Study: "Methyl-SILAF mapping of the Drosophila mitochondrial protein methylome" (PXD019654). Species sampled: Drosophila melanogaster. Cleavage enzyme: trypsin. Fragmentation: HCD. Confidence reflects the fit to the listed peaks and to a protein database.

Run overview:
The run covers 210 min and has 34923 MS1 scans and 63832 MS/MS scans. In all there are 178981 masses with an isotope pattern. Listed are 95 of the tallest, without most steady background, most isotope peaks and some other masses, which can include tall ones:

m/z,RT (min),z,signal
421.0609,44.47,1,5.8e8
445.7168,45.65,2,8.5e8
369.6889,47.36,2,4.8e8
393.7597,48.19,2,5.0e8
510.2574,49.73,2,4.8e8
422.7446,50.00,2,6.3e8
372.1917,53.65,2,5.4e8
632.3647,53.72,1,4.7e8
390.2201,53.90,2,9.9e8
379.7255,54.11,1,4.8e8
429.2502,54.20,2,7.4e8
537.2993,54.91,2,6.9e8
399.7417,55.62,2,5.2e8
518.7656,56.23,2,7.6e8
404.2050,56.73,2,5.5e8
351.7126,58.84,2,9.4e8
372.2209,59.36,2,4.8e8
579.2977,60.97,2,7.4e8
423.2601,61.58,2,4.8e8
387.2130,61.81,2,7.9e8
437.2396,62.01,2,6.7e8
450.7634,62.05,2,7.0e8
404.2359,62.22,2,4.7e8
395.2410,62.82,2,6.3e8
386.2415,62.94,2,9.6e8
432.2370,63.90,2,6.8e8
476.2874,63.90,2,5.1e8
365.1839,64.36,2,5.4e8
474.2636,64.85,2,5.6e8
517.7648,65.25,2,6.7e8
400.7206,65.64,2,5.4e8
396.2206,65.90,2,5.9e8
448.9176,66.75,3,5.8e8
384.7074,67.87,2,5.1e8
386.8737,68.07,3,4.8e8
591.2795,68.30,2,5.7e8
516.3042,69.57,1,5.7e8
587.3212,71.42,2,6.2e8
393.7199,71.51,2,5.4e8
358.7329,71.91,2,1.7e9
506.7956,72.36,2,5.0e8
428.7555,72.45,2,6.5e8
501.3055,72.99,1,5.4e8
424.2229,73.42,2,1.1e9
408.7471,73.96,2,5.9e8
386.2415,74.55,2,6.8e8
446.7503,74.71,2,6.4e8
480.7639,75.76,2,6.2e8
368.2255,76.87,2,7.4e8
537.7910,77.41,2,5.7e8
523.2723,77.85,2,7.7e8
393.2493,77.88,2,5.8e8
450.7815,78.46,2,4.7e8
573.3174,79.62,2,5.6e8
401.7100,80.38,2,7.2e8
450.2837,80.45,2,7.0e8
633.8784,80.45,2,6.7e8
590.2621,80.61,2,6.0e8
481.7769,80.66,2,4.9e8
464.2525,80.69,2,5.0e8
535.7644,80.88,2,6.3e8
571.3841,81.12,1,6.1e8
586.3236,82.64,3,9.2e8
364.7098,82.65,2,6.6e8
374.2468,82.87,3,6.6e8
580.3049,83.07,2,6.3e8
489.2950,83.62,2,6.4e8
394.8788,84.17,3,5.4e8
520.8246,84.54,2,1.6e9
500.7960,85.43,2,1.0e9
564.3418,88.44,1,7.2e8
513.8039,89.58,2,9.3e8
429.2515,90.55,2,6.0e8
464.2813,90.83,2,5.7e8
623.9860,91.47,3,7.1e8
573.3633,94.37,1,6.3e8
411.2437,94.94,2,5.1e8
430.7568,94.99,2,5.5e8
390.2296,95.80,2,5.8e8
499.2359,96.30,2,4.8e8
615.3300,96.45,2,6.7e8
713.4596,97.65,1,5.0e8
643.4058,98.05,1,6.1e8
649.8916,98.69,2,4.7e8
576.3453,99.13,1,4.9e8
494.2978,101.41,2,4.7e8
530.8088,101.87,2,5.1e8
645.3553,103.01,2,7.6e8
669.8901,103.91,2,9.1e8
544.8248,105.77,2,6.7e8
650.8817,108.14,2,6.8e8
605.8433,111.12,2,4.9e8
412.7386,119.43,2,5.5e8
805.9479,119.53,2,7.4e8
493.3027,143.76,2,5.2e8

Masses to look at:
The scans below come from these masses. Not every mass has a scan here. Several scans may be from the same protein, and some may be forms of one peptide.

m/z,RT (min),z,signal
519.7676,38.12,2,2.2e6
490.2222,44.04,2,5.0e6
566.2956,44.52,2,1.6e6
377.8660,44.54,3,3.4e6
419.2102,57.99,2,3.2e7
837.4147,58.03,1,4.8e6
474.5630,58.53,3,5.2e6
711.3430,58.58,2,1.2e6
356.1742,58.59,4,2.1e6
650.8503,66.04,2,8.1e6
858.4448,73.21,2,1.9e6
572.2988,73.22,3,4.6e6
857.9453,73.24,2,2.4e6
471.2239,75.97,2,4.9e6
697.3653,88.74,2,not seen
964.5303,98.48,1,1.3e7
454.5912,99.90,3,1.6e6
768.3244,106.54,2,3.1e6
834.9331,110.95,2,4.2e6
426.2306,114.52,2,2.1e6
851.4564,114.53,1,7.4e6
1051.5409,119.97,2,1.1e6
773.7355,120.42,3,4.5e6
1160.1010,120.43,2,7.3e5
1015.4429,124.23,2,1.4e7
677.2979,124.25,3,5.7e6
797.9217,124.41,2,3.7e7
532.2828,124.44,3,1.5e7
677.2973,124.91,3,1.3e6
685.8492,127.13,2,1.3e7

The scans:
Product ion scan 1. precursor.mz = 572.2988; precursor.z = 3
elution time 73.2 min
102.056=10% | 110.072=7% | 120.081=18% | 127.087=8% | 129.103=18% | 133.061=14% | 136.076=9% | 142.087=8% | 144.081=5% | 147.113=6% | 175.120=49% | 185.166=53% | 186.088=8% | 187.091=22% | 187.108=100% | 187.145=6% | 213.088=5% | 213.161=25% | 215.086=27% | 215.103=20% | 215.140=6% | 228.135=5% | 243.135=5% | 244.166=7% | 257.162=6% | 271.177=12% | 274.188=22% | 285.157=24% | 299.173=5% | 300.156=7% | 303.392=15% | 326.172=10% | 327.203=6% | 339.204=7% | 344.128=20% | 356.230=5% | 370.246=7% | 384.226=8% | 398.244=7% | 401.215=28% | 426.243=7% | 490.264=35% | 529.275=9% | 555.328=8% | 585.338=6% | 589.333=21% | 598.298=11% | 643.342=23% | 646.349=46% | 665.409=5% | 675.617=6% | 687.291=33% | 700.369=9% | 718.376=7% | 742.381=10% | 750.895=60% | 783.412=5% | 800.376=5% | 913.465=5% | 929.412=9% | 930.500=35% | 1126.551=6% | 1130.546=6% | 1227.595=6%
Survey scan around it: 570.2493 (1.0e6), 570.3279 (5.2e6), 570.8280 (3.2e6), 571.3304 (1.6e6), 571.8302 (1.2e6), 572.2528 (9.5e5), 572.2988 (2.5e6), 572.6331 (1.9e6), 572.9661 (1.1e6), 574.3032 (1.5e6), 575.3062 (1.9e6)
Peak assignments: 175.120 [y1 +R]; 274.188 [y2 +V]; 490.264 [y4 +SE]; 589.333 [y5 +V]; 718.376 [y6 +E]; 1130.546 [y10]; 700.369 [y12(2+) +LR]; 750.895 [y13(2+) +T]; 215.103 [b2 +DV]; 585.338 [b5 +TLR]; 1126.551 [b10]; 257.162 [y2-NH3]; 742.381 [y13-NH3(2+)]; 187.108 [a2]; 102.056 [Imm-E]
Likeliest peptide: DVTLRPNSNEVSEVR
Confidence: near certain
Lower-ranked matches: none close

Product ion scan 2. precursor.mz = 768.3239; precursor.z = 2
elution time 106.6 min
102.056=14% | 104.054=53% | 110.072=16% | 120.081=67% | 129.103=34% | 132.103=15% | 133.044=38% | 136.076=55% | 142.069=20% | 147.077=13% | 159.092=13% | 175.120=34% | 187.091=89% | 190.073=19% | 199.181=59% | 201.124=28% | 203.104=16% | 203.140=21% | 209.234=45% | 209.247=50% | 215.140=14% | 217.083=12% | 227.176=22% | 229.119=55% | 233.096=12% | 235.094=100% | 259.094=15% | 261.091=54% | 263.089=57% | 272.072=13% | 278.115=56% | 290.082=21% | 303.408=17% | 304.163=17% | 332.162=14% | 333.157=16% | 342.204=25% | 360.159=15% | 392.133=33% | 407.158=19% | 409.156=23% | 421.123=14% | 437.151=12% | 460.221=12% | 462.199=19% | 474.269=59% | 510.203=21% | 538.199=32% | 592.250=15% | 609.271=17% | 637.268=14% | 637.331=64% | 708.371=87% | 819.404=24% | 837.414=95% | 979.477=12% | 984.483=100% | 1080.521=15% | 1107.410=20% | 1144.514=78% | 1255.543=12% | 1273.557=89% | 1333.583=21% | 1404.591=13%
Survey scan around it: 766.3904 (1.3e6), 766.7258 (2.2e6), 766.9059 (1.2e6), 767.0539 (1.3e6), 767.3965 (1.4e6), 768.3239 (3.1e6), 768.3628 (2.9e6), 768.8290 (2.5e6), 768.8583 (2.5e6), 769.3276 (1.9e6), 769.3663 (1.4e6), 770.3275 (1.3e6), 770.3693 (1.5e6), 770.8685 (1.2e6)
Peak assignments: 175.120 [y1 +R]; 304.163 [y2 +E]; 474.269 [y4 +GL]; 637.331 [y5 +Y]; 708.371 [y6 +A]; 837.414 [y7 +E]; 984.483 [y8 +F]; 1144.514 [y9 +C[Carbamidomethyl]]; 1273.557 [y10 +E]; 1404.591 [y11 +M]; 263.089 [b2 +MM]; 392.133 [b3 +E]; 819.404 [y7-H2O]; 1255.543 [y10-H2O]; 235.094 [a2]; 233.096 [int ME-CO]; 261.091 [int ME]; 272.072 [int EC[Carbamidomethyl]-H2O]; 290.082 [int EC[Carbamidomethyl]]; 421.123 [int MEC[Carbamidomethyl]]; 437.151 [int EC[Carbamidomethyl]F]; 102.056 [Imm-E]; 104.054 [Imm-M]; 120.081 [Imm-F]; 133.044 [Imm-C(cam)]; 136.076 [Imm-Y]
Likeliest peptide: MMEC[Carbamidomethyl]FEAYGLER
Confidence: near certain
Lower-ranked matches: none close

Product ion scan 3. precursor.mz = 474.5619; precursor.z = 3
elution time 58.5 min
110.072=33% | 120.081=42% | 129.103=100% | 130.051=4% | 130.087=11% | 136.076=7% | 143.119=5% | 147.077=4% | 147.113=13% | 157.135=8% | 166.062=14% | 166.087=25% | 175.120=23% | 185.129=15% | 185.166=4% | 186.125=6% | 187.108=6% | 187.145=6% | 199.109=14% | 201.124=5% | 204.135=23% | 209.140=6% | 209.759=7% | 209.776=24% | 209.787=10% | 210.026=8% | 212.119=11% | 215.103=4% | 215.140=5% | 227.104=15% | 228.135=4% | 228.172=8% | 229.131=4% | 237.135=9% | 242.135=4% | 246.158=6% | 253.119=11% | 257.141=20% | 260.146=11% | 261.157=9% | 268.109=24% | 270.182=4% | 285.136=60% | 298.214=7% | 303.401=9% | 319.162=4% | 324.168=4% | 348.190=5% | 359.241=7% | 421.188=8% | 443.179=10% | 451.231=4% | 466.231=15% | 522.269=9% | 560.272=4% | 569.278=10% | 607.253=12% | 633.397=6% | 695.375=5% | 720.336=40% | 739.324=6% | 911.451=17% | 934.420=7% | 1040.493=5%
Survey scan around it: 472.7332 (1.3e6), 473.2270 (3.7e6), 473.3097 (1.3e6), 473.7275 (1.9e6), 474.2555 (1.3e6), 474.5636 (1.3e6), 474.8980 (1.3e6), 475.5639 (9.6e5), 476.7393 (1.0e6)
Peak assignments: 147.113 [y1 +K]; 204.135 [y2 +G]; 319.162 [y3 +D]; 466.231 [y4 +F]; 695.375 [y6 +TK]; 348.190 [y6(2+)]; 911.451 [y8 +TD]; 1040.493 [y9 +E]; 569.278 [y10(2+) +P]; 285.136 [b2 +FH]; 129.103 [y1-H2O]; 130.087 [y1-NH3]; 186.125 [y2-H2O]; 187.108 [y2-NH3]; 560.272 [y10-H2O(2+)]; 257.141 [a2]; 443.179 [int PETD]; 110.072 [Imm-H]; 120.081 [Imm-F]
Likeliest peptide: FHPETDTKFDGK
Confidence: near certain
Lower-ranked matches: none close

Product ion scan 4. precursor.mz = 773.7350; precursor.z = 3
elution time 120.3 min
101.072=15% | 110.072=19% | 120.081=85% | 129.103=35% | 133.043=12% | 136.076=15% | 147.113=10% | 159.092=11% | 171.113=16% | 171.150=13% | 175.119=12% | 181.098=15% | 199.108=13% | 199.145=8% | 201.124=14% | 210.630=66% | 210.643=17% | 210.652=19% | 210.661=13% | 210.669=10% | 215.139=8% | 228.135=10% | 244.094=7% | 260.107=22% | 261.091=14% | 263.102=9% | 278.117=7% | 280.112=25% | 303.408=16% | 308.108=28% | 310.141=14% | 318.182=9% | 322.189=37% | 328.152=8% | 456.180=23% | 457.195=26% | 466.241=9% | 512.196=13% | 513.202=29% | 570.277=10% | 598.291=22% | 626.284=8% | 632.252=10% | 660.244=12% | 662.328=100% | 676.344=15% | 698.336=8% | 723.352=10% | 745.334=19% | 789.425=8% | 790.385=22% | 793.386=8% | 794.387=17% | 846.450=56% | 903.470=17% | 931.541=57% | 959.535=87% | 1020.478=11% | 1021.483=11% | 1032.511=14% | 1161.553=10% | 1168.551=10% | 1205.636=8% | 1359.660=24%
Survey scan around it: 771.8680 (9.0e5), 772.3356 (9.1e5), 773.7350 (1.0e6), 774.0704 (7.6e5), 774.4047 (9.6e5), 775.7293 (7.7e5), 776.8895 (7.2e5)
Peak assignments: 175.119 [y1 +R]; 322.189 [y2 +F]; 662.328 [y5 +PQD]; 790.385 [y6 +Q]; 903.470 [y7 +L]; 1032.511 [y8 +E]; 1161.553 [y9 +E]; 1359.660 [y11 +PT]; 676.344 [b5]; 789.425 [b6 +L]; 846.450 [b7 +G]; 959.535 [b8 +I]; 931.541 [a8]; 310.141 [int PTE-H2O]; 328.152 [int PTE]; 457.195 [int PTEE]; 570.277 [int PTEEL]; 698.336 [int PTEELQ]; 101.072 [Imm-Q]; 120.081 [Imm-F]; 136.076 [Imm-Y]
Likeliest peptide: RLNYELGIPTEELQPQDFR via the M+1 peak
Confidence: near certain
Lower-ranked matches: none close

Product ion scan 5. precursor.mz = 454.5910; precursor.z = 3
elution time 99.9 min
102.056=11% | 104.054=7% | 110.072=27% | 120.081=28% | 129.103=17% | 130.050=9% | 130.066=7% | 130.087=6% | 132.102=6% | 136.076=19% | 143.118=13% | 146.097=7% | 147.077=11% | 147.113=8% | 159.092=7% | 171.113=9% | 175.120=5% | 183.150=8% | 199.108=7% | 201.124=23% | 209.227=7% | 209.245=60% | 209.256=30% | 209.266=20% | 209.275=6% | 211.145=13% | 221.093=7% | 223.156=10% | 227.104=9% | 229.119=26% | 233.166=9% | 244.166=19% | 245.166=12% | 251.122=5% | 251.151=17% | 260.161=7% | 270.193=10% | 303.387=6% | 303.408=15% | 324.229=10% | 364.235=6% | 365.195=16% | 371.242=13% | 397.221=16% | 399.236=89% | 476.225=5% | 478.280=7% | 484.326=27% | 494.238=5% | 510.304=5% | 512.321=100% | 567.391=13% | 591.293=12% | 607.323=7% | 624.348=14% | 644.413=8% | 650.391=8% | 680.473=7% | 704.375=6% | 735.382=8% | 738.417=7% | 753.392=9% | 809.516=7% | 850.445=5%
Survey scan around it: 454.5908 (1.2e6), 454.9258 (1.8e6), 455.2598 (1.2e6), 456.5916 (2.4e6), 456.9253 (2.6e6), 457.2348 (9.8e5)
Peak assignments: 147.077 [y1 +Q]; 260.161 [y2 +I]; 397.221 [y3 +H]; 510.304 [y4 +L]; 624.348 [y5 +N]; 753.392 [y6 +E]; 850.445 [y7 +P]; 270.193 [b2 +RI]; 399.236 [b3 +E]; 512.321 [b4 +L]; 738.417 [b6 +PE]; 130.050 [y1-NH3]; 607.323 [y5-NH3]; 735.382 [y6-H2O]; 371.242 [a3]; 484.326 [a4]; 364.235 [int LHI]; 365.195 [int NLH]; 478.280 [int NLHI]; 494.238 [int ENLH]; 591.293 [int PENLH]; 704.375 [int PENLHI]; 102.056 [Imm-E]; 110.072 [Imm-H]
Likeliest peptide: RIELPENLHIQ
Confidence: near certain
Lower-ranked matches: none close

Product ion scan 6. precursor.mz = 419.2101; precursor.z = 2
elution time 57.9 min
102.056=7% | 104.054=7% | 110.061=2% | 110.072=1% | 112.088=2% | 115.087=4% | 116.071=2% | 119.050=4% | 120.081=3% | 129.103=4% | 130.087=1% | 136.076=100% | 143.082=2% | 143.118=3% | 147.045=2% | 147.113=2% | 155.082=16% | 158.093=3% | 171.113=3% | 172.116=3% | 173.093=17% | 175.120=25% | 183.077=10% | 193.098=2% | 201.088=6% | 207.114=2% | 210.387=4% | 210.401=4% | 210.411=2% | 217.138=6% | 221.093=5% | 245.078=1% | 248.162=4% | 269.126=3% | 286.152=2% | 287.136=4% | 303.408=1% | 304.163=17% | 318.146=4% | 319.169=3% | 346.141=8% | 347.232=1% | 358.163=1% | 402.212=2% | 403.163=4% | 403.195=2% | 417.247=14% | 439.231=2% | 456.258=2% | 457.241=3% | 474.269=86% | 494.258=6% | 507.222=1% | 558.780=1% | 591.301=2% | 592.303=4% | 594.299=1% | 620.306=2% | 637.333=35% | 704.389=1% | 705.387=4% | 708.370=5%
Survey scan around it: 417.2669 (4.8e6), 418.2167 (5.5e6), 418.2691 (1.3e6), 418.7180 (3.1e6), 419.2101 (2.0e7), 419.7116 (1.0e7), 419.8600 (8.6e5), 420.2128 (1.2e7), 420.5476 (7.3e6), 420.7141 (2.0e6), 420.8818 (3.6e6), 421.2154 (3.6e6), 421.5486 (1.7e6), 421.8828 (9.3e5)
Relative to scan 2, this peptide measures about 698.23 Da lighter. The peaks in common include scan 2's y1, y2, y4, y5 and y6.
Peak assignments: 175.120 [y1 +R]; 304.163 [y2 +E]; 417.247 [y3 +L]; 474.269 [y4 +G]; 637.333 [y5 +Y]; 319.169 [y5(2+)]; 708.370 [y6 +A]; 201.088 [b2 +EA]; 158.093 [y1-NH3]; 286.152 [y2-H2O]; 287.136 [y2-NH3]; 456.258 [y4-H2O]; 457.241 [y4-NH3]; 620.306 [y5-NH3]; 183.077 [b2-H2O]; 346.141 [b3-H2O]; 403.163 [b4-H2O]; 102.056 [a1]; 173.093 [a2]; 143.118 [int GL-CO]; 171.113 [int GL]; 193.098 [int YG-CO]; 221.093 [int YG]; 112.088 [Imm-R-NH3]; 136.076 [Imm-Y]
Likeliest peptide: EAYGLER
Confidence: near certain
Lower-ranked matches: none close

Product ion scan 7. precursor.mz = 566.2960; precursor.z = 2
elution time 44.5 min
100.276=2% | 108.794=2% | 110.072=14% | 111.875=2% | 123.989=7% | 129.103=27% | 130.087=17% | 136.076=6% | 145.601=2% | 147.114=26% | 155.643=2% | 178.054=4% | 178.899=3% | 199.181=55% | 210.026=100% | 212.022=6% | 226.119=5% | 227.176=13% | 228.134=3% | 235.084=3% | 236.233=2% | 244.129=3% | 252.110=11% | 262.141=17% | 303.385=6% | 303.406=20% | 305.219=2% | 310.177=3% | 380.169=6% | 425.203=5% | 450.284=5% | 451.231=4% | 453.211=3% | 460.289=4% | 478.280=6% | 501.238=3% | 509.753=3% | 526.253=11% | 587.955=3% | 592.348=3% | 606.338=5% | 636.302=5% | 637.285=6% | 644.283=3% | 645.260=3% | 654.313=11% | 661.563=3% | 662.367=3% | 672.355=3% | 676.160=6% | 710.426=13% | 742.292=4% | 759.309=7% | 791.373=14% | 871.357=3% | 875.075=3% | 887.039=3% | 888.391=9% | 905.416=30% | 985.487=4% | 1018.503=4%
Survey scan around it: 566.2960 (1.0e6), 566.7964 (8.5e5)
Peak assignments: 147.114 [y1 +K]; 262.141 [y2 +D]; 425.203 [y3 +Y]; 526.253 [y4 +T]; 654.313 [y5 +Q]; 791.373 [y6 +H]; 905.416 [y7 +N]; 453.211 [y7(2+)]; 1018.503 [y8 +I]; 509.753 [y8(2+)]; 227.176 [b2 +LI]; 478.280 [b4 +NH]; 606.338 [b5 +Q]; 985.487 [b8 +TYD]; 129.103 [y1-H2O]; 130.087 [y1-NH3]; 244.129 [y2-H2O]; 636.302 [y5-H2O]; 637.285 [y5-NH3]; 888.391 [y7-NH3]; 501.238 [y8-NH3(2+)]; 199.181 [a2]; 450.284 [a4]; 228.134 [int IN]; 252.110 [int NH]; 380.169 [int NHQ]; 110.072 [Imm-H]; 136.076 [Imm-Y]
Likeliest peptide: LINHQTYDK
Confidence: near certain
Lower-ranked matches: none close

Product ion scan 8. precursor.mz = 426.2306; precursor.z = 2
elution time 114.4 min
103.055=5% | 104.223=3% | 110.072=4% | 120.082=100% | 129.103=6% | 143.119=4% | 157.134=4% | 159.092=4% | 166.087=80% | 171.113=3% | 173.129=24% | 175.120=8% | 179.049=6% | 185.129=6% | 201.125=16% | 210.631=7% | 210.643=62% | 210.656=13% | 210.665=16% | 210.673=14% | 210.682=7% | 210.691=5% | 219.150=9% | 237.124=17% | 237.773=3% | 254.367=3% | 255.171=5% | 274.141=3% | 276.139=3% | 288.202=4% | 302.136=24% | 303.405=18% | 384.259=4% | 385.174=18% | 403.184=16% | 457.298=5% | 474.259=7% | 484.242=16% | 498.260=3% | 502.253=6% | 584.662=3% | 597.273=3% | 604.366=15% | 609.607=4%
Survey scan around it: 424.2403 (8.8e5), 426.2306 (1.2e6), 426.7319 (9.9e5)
Peak assignments: 166.087 [y1 +F]; 237.124 [y2 +A]; 201.125 [b2 +TV]; 403.184 [b4 +SD]; 502.253 [b5 +V]; 385.174 [b4-H2O]; 484.242 [b5-H2O]; 173.129 [a2]; 474.259 [a5]; 157.134 [int IA-CO]; 185.129 [int IA]; 302.136 [int VSD]; 120.082 [Imm-F]
Likeliest peptide: TVSDVIAF
Confidence: near certain
Lower-ranked matches: none close

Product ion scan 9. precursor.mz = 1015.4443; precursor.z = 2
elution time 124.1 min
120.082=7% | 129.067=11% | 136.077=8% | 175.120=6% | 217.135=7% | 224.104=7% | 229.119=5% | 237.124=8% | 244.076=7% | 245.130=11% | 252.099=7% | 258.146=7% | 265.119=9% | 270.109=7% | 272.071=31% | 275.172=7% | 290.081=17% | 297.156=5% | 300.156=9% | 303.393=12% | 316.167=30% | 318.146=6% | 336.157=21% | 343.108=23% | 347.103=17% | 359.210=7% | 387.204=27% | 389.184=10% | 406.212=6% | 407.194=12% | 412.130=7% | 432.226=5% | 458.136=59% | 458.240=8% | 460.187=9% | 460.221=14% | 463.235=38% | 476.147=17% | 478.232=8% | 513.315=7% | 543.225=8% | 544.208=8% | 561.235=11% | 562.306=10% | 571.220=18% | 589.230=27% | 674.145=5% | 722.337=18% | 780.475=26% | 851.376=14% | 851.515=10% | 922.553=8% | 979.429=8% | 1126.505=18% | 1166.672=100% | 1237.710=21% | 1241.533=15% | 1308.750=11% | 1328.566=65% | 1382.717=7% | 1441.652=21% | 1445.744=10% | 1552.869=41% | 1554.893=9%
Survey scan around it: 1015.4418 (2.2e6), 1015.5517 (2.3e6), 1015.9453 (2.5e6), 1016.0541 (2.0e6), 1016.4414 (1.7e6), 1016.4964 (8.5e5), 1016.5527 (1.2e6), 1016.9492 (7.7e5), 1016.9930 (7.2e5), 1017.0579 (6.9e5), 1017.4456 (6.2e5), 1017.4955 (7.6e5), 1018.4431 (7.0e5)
Peak assignments: 275.172 [y2 +QK]; 406.212 [y3 +M]; 463.235 [y4 +G]; 562.306 [y5 +V]; 722.337 [y6 +C[Carbamidomethyl]]; 851.376 [y7 +E]; 979.429 [y8 +Q]; 1126.505 [y9 +F]; 1241.533 [y10 +D]; 1328.566 [y11 +S]; 1441.652 [y12 +I]; 290.081 [b2 +EC[Carbamidomethyl]]; 476.147 [b4 +AD]; 589.230 [b5 +L]; 258.146 [y2-NH3]; 389.184 [y3-NH3]; 272.071 [b2-H2O]; 343.108 [b3-H2O]; 458.136 [b4-H2O]; 571.220 [b5-H2O]; 561.235 [a5]; 229.119 [int DL]; 300.156 [int ADL]; 347.103 [int C[Carbamidomethyl]AD]; 460.187 [int C[Carbamidomethyl]ADL]; 120.082 [Imm-F]
Likeliest peptide: EC[Carbamidomethyl]ADLISDFQEC[Carbamidomethyl]VGMQK
Confidence: near certain
Lower-ranked matches: none close
Likely interfering peptide: TYAAAPFAAPFAAPVAPVAAR [z=2] - 175.120 [y1]; 265.119 [b2]; 336.157 [b3]; 407.194 [b4]; 478.232 [b5]; 513.315 [y5]; 780.475 [y8]; 851.515 [y9]; 922.553 [y10]; 1166.672 [y12]; 1237.710 [y13]; 1308.750 [y14]; 1552.869 [y16]

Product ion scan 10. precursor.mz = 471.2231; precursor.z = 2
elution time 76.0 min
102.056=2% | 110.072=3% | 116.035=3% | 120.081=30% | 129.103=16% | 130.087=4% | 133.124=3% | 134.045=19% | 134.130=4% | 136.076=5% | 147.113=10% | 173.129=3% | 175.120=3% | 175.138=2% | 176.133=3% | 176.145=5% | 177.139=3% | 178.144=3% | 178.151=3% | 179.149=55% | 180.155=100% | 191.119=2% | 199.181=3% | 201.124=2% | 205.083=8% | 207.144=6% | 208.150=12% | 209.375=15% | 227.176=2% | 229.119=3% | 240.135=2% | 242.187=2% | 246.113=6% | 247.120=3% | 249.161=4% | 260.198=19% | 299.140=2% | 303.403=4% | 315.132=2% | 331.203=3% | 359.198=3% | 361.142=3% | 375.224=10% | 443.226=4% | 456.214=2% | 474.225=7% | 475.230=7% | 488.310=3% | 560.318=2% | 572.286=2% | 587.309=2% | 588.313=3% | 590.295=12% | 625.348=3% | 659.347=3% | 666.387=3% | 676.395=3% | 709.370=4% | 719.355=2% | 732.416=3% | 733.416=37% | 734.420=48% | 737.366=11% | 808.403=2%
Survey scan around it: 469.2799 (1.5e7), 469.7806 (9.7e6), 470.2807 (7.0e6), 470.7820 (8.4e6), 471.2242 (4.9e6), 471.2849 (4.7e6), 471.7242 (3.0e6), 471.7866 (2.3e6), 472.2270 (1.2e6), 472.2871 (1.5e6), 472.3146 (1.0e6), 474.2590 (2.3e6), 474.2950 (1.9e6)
Peak assignments: 134.045 [y1 +D]; 205.083 [y2 +A]; 443.226 [b4]; 590.295 [b5 +F]; 737.366 [b6 +F]; 808.403 [b7 +A]; 116.035 [y1-H2O]; 572.286 [b5-H2O]; 719.355 [b6-H2O]; 709.370 [a6]; 102.056 [Imm-E]; 120.081 [Imm-F]
Likeliest peptide: KGQEFFAD
Confidence: likely
Lower-ranked matches: none close

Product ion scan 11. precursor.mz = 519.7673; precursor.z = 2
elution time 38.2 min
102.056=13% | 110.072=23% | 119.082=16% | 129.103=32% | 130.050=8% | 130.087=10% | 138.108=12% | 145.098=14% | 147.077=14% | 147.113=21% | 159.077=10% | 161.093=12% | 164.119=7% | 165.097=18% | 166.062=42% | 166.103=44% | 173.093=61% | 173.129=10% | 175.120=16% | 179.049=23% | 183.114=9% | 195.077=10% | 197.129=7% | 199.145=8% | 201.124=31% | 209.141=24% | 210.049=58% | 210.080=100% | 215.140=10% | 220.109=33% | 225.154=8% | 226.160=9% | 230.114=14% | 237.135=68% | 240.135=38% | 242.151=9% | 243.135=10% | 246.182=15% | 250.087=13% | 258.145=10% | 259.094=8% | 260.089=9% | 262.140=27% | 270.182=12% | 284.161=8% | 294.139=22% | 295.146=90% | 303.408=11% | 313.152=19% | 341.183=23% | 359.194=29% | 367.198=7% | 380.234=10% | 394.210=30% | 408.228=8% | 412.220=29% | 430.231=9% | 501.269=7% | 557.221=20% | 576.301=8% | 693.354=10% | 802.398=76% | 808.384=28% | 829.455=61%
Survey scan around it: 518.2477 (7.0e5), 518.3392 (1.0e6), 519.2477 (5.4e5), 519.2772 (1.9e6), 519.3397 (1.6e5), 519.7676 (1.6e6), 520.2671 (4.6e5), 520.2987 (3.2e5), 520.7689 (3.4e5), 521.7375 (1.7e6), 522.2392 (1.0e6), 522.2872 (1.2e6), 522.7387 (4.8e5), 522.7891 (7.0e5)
Peak assignments: 147.113 [y1 +K]; 246.182 [y2 +V]; 576.301 [y5 +TND]; 802.398 [y7 +PE]; 237.135 [b2 +VH]; 129.103 [y1-H2O]; 130.087 [y1-NH3]; 209.141 [a2]; 102.056 [Imm-E]; 110.072 [Imm-H]
Likeliest peptide: VHPETNDVK
Confidence: very likely
Lower-ranked matches: none close

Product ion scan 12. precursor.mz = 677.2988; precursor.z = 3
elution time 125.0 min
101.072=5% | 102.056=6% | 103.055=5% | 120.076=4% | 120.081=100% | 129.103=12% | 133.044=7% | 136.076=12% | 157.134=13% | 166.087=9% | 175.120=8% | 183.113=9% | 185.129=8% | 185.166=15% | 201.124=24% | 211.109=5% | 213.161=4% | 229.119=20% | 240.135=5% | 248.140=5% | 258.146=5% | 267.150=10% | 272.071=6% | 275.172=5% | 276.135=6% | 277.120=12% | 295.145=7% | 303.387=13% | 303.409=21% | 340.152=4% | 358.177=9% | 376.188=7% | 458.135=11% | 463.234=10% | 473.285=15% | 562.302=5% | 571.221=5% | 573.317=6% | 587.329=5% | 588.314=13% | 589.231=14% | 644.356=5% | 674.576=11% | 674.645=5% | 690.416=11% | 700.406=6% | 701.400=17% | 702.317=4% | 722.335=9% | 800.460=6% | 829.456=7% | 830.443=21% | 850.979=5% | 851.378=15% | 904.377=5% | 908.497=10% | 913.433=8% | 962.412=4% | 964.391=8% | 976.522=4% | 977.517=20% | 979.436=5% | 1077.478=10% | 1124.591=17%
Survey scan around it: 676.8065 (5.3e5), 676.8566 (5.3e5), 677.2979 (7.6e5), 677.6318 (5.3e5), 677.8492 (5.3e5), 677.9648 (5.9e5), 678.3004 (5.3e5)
Same neutral mass as scan 9, in a different charge state. Recurring here: that scan's b5, y2, y4, y5, y6, y7 and y8.
Peak assignments: 275.172 [y2 +QK]; 463.234 [y4 +GM]; 562.302 [y5 +V]; 722.335 [y6 +C[Carbamidomethyl]]; 851.378 [y7 +E]; 979.436 [y8 +Q]; 589.231 [b5]; 702.317 [b6 +I]; 904.377 [b8 +SD]; 129.103 [y1-H2O]; 258.146 [y2-NH3]; 962.412 [y8-NH3]; 272.071 [b2-H2O]; 458.135 [b4-H2O]; 571.221 [b5-H2O]; 102.056 [a1]; 101.072 [Imm-Q]; 120.081 [Imm-F]; 133.044 [Imm-C(cam)]
Likeliest peptide: EC[Carbamidomethyl]ADLISDFQEC[Carbamidomethyl]VGMQK
Confidence: near certain
Lower-ranked matches: none close

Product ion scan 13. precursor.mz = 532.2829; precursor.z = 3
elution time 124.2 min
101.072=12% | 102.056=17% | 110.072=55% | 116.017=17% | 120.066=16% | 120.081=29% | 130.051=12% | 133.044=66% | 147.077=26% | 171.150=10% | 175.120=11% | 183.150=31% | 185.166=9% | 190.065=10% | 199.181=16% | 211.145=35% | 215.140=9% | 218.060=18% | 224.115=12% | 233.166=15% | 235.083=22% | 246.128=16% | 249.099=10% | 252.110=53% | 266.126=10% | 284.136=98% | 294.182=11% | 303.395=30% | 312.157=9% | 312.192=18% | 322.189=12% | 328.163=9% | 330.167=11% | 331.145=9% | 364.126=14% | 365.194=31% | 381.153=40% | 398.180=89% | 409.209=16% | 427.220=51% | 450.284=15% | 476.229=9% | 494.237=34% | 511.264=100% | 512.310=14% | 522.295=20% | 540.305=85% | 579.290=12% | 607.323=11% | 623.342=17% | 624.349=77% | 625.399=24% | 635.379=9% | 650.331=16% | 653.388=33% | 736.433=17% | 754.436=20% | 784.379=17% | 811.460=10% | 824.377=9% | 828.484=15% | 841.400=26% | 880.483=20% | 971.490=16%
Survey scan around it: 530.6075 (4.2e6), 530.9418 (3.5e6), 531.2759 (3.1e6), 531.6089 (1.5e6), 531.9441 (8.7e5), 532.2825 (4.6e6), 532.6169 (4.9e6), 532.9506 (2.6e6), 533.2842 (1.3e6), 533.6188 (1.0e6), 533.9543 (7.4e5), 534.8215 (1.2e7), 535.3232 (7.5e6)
Peak assignments: 147.077 [y1 +Q]; 284.136 [y2 +H]; 398.180 [y3 +N]; 511.264 [y4 +I]; 624.349 [y5 +L]; 784.379 [y6 +C[Carbamidomethyl]]; 841.400 [y7 +G]; 211.145 [b2 +LP]; 540.305 [b5 +LTD]; 653.388 [b6 +L]; 754.436 [b7 +T]; 811.460 [b8 +G]; 971.490 [b9 +C[Carbamidomethyl]]; 130.051 [y1-NH3]; 266.126 [y2-H2O]; 381.153 [y3-NH3]; 494.237 [y4-NH3]; 607.323 [y5-NH3]; 824.377 [y7-NH3]; 522.295 [b5-H2O]; 635.379 [b6-H2O]; 736.433 [b7-H2O]; 183.150 [a2]; 512.310 [a5]; 190.065 [int GC[Carbamidomethyl]-CO]; 215.140 [int LT]; 218.060 [int GC[Carbamidomethyl]]; 224.115 [int NH-CO]; 252.110 [int NH]; 294.182 [int PLT-H2O]; 312.157 [int LTD-H2O]; 312.192 [int PLT]; 330.167 [int LTD]; 331.145 [int GC[Carbamidomethyl]L]; 365.194 [int INH]; 427.220 [int PLTD]; 101.072 [Imm-Q]; 110.072 [Imm-H]; 133.044 [Imm-C(cam)]
Likeliest peptide: LPLTDLTGC[Carbamidomethyl]LINHQ
Confidence: near certain
Lower-ranked matches: none close

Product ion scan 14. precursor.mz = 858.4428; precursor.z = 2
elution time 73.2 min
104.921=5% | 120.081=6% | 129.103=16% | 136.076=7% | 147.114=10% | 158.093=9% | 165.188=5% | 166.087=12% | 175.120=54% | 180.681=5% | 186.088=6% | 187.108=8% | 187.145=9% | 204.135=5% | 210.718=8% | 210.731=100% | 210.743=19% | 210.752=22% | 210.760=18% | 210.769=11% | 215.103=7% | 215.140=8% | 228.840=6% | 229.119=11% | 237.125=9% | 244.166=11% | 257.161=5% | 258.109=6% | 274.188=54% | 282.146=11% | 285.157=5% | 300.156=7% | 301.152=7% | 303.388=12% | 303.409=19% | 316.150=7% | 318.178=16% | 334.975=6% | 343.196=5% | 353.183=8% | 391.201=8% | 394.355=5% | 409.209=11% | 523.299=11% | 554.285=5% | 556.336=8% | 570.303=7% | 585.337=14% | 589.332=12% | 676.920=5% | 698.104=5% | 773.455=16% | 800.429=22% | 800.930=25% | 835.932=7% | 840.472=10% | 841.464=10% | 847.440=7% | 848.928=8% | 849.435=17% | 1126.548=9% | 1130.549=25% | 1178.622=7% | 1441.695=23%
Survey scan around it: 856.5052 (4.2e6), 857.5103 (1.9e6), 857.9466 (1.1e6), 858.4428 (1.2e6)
Peak assignments: 175.120 [y1 +R]; 274.188 [y2 +V]; 589.332 [y5 +VSE]; 1130.549 [y10]; 800.429 [y14(2+)]; 215.103 [b2 +DV]; 316.150 [b3 +T]; 585.337 [b5 +LR]; 1126.548 [b10]; 1441.695 [b13 +VSE]; 158.093 [y1-NH3]; 257.161 [y2-NH3]; 187.108 [a2]; 848.928 [precursor-H2O(2+)]; 849.435 [precursor-NH3(2+)]; 800.930 [y14(2+) M+1]
Likeliest peptide: DVTLRPNSNEVSEVR via the M+1 peak
Confidence: near certain
Lower-ranked matches: none close

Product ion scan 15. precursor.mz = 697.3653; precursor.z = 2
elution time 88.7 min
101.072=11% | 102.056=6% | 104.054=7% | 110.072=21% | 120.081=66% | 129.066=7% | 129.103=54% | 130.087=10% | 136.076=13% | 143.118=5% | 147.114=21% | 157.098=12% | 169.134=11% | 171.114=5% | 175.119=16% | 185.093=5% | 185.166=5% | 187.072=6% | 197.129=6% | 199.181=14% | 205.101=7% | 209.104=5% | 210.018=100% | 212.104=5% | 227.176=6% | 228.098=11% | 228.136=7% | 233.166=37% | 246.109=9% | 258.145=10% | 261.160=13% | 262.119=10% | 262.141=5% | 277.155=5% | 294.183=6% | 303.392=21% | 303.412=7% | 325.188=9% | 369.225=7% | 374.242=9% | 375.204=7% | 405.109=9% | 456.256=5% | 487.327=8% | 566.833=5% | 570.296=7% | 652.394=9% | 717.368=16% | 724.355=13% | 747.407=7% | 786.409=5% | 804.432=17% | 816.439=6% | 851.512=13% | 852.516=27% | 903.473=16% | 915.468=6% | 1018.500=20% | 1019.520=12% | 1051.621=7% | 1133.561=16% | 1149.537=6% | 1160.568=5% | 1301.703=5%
Peak assignments: 147.114 [y1 +K]; 374.242 [y3 +VQ]; 487.327 [y4 +L]; 747.407 [y6 +EM]; 804.432 [y7 +G]; 1019.520 [y9 +SQ]; 1133.561 [y10 +N]; 261.160 [b2 +LF]; 375.204 [b3 +N]; 129.103 [y1-H2O]; 130.087 [y1-NH3]; 258.145 [y2-NH3]; 915.468 [y8-NH3]; 233.166 [a2]; 101.072 [Imm-Q]; 102.056 [Imm-E]; 104.054 [Imm-M]; 120.081 [Imm-F]
Likeliest peptide: LFNSQGEMLVQK
Confidence: near certain
Lower-ranked matches: none close

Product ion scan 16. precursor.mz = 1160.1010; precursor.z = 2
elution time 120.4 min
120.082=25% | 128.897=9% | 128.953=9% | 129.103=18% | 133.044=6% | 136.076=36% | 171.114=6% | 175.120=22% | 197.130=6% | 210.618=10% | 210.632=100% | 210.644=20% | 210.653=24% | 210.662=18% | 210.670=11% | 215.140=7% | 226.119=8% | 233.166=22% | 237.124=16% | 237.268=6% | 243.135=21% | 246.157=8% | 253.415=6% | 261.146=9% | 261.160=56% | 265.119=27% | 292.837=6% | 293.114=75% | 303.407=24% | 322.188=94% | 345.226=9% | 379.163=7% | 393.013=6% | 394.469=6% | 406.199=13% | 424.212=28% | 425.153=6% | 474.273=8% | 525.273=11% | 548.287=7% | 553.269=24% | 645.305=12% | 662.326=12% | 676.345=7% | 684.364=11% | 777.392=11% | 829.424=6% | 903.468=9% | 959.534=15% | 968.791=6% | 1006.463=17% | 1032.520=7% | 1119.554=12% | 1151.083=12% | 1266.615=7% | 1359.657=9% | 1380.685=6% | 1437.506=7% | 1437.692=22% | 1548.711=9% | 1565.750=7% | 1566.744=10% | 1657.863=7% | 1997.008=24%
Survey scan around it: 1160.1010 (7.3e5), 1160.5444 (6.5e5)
Peak assignments: 175.120 [y1 +R]; 322.188 [y2 +F]; 662.326 [y5 +PQD]; 903.468 [y7 +LQ]; 1032.520 [y8 +E]; 1359.657 [y11 +PTE]; 676.345 [b5]; 959.534 [b8 +LGI]; 1997.008 [b17]; 645.305 [y5-NH3]; 829.424 [b7-NH3]; 1151.083 [precursor-NH3(2+)]; 406.199 [int YEL]; 120.082 [Imm-F]; 136.076 [Imm-Y]
Likeliest peptide: RLNYELGIPTEELQPQDFR via the M+1 peak
Confidence: very likely
Lower-ranked matches: none close

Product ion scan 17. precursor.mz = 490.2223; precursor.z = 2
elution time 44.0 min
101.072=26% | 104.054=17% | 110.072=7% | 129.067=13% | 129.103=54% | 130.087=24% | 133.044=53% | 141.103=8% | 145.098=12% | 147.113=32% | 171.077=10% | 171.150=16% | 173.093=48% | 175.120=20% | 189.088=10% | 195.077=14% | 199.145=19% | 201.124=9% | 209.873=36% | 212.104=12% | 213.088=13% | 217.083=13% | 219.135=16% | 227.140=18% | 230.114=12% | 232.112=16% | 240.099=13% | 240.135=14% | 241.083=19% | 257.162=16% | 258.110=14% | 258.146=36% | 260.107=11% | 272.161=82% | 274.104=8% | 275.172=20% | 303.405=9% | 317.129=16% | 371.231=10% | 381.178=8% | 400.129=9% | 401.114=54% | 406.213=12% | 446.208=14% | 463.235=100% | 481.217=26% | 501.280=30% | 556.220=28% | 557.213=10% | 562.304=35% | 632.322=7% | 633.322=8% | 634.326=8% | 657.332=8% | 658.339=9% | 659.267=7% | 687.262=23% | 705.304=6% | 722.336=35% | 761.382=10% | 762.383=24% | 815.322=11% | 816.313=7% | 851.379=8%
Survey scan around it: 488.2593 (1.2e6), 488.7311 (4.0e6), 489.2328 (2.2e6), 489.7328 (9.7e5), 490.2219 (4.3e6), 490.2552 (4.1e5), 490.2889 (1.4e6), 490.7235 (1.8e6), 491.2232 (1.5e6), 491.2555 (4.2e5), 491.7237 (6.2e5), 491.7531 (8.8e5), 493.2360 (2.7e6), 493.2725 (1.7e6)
Against scan 9, the neutral mass is about 1050.44 Da lighter. Recurring here: scan 9's y2, y3, y4, y5, y6 and y7.
Peak assignments: 147.113 [y1 +K]; 275.172 [y2 +Q]; 406.213 [y3 +M]; 463.235 [y4 +G]; 562.304 [y5 +V]; 722.336 [y6 +C[Carbamidomethyl]]; 851.379 [y7 +E]; 258.110 [b2 +QE]; 129.103 [y1-H2O]; 130.087 [y1-NH3]; 257.162 [y2-H2O]; 258.146 [y2-NH3]; 446.208 [y4-NH3]; 705.304 [y6-NH3]; 240.099 [b2-H2O]; 241.083 [b2-NH3]; 400.129 [b3-H2O]; 401.114 [b3-NH3]; 556.220 [b5-H2O]; 687.262 [b6-H2O]; 815.322 [b7-H2O]; 816.313 [b7-NH3]; 101.072 [a1]; 230.114 [a2]; 481.217 [precursor-H2O(2+)]; 232.112 [int C[Carbamidomethyl]V-CO]; 260.107 [int C[Carbamidomethyl]V]; 317.129 [int C[Carbamidomethyl]VG]; 104.054 [Imm-M]; 133.044 [Imm-C(cam)]
Likeliest peptide: QEC[Carbamidomethyl]VGMQK
Confidence: near certain
Lower-ranked matches: none close

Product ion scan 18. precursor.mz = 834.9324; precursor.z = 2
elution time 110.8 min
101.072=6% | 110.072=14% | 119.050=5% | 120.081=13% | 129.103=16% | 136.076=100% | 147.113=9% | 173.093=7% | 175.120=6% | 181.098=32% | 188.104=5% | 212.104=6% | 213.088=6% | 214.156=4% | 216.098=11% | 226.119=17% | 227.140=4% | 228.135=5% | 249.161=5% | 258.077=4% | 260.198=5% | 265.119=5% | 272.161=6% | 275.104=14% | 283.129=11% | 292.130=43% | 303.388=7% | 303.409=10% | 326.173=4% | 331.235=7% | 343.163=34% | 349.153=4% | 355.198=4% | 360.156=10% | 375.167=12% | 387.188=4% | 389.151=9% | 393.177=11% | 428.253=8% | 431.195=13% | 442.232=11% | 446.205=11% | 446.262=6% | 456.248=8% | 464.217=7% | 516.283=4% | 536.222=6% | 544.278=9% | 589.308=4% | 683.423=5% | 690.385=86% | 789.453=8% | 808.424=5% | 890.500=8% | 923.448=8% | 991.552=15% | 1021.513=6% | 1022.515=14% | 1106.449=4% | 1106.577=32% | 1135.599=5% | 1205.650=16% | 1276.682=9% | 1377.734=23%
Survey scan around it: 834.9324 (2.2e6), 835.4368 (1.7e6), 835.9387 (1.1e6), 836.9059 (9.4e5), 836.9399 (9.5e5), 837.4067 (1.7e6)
Peak assignments: 147.113 [y1 +K]; 260.198 [y2 +L]; 331.235 [y3 +A]; 446.262 [y4 +D]; 690.385 [y6 +PF]; 789.453 [y7 +V]; 890.500 [y8 +T]; 991.552 [y9 +T]; 1106.577 [y10 +D]; 1205.650 [y11 +V]; 1276.682 [y12 +A]; 1377.734 [y13 +T]; 292.130 [b2 +YQ]; 393.177 [b3 +T]; 464.217 [b4 +A]; 129.103 [y1-H2O]; 428.253 [y4-H2O]; 275.104 [b2-NH3]; 375.167 [b3-H2O]; 446.205 [b4-H2O]; 173.093 [int TA]; 272.161 [int TAV]; 360.156 [int PFD]; 387.188 [int TAVD]; 431.195 [int PFDA]; 544.278 [int PFDAL]; 101.072 [Imm-Q]; 120.081 [Imm-F]; 136.076 [Imm-Y]
Likeliest peptide: YQTAVDTTVPFDALK
Confidence: near certain
Lower-ranked matches: none close

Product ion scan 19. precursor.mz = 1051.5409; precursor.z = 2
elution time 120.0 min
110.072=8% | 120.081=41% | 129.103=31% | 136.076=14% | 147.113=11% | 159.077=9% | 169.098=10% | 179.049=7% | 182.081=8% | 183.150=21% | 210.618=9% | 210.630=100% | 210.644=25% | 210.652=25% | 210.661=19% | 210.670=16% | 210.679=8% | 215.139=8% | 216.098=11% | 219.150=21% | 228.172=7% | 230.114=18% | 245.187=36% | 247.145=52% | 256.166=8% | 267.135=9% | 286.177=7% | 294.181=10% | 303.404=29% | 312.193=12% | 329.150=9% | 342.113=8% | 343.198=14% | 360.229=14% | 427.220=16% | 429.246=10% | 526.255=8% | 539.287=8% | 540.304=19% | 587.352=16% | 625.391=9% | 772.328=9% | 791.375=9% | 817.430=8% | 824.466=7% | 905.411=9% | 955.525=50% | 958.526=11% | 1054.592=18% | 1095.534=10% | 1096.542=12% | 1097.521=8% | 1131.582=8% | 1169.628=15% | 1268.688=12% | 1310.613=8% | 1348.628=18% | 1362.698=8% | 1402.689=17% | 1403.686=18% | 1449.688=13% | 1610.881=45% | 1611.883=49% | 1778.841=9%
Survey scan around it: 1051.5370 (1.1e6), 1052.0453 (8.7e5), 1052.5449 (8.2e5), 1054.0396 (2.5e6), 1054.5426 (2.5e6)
Compared with scan 13, this peptide measures about 507.24 Da heavier. Shared peaks include scan 13's b5. Shifted by that mass: scan 13's y2 to 791.375 (y6 here), y3 to 905.411 (y7 here), y5 to 1131.582 (y9 here), y7 to 1348.628 (y11 here).
Peak assignments: 147.113 [y1 +K]; 526.255 [y4 +TYD]; 791.375 [y6 +HQ]; 905.411 [y7 +N]; 1131.582 [y9 +LI]; 1348.628 [y11 +GC[Carbamidomethyl]]; 1449.688 [y12 +T]; 1778.841 [y15 +TDL]; 540.304 [b5]; 129.103 [y1-H2O]; 183.150 [a2]; 110.072 [Imm-H]; 136.076 [Imm-Y]
Likeliest peptide: LPLTDLTGC[Carbamidomethyl]LINHQTYDK
Confidence: very likely
Lower-ranked matches: none close

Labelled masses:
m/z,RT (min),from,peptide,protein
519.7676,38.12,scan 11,VHPETNDVK,isopentenyl-diphosphate Delta-isomerase (B5RIJ6)
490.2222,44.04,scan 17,QEC[Carbamidomethyl]VGMQK,ND-15
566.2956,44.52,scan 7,LINHQTYDK,ND-15
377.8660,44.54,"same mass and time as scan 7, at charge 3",LINHQTYDK,ND-15
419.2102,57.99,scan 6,EAYGLER,ND-15
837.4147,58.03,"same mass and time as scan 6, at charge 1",EAYGLER,ND-15
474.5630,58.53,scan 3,FHPETDTKFDGK,mRpL50
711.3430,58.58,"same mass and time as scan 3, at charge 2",FHPETDTKFDGK,mRpL50
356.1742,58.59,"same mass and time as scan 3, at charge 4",FHPETDTKFDGK,mRpL50
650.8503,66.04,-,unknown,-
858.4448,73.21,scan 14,DVTLRPNSNEVSEVR via the M+1 peak,isopentenyl-diphosphate Delta-isomerase (B5RIJ6)
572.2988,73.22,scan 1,DVTLRPNSNEVSEVR,isopentenyl-diphosphate Delta-isomerase (B5RIJ6)
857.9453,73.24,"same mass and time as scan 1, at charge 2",DVTLRPNSNEVSEVR,isopentenyl-diphosphate Delta-isomerase (B5RIJ6)
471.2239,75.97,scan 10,KGQEFFAD (uncertain),"ND-15, if the peptide is right"
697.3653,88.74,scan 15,LFNSQGEMLVQK,isopentenyl-diphosphate Delta-isomerase (B5RIJ6)
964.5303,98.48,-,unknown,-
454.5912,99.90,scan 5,RIELPENLHIQ,mRpL50
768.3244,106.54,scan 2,MMEC[Carbamidomethyl]FEAYGLER,ND-15
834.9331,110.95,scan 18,YQTAVDTTVPFDALK,mRpL50
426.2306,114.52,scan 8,TVSDVIAF,mRpL50
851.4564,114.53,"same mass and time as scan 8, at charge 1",TVSDVIAF,mRpL50
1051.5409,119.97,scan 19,LPLTDLTGC[Carbamidomethyl]LINHQTYDK,ND-15
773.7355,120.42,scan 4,RLNYELGIPTEELQPQDFR via the M+1 peak,isopentenyl-diphosphate Delta-isomerase (B5RIJ6)
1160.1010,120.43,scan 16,RLNYELGIPTEELQPQDFR via the M+1 peak,isopentenyl-diphosphate Delta-isomerase (B5RIJ6)
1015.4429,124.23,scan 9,EC[Carbamidomethyl]ADLISDFQEC[Carbamidomethyl]VGMQK,ND-15
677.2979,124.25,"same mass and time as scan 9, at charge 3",EC[Carbamidomethyl]ADLISDFQEC[Carbamidomethyl]VGMQK,ND-15
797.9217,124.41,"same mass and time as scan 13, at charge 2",LPLTDLTGC[Carbamidomethyl]LINHQ,ND-15
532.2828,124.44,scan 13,LPLTDLTGC[Carbamidomethyl]LINHQ,ND-15
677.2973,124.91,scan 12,EC[Carbamidomethyl]ADLISDFQEC[Carbamidomethyl]VGMQK,ND-15
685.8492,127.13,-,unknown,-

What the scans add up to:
- Scans 1, 4, 11, 14, 15 and 16: 4 peptides of isopentenyl-diphosphate Delta-isomerase (CG5919-RA, B5RIJ6). These scans cover residues 98-106, 115-126, 169-187 and 216-230 of its 282 residues.
- Scans 2, 6, 7, 9, 12, 13, 17 and 19: 7 peptides of GH23780p (ND-15, Q7K1C0). These scans cover residues 9-26, 34-45 and 49-65 of its 101 residues. Scan 10 may belong here too.
- Scans 3, 5, 8 and 18: 4 peptides of Large ribosomal subunit protein mL50 (mRpL50, Q9V3E3). These scans cover residues 110-143 and 149-160 of its 189 residues.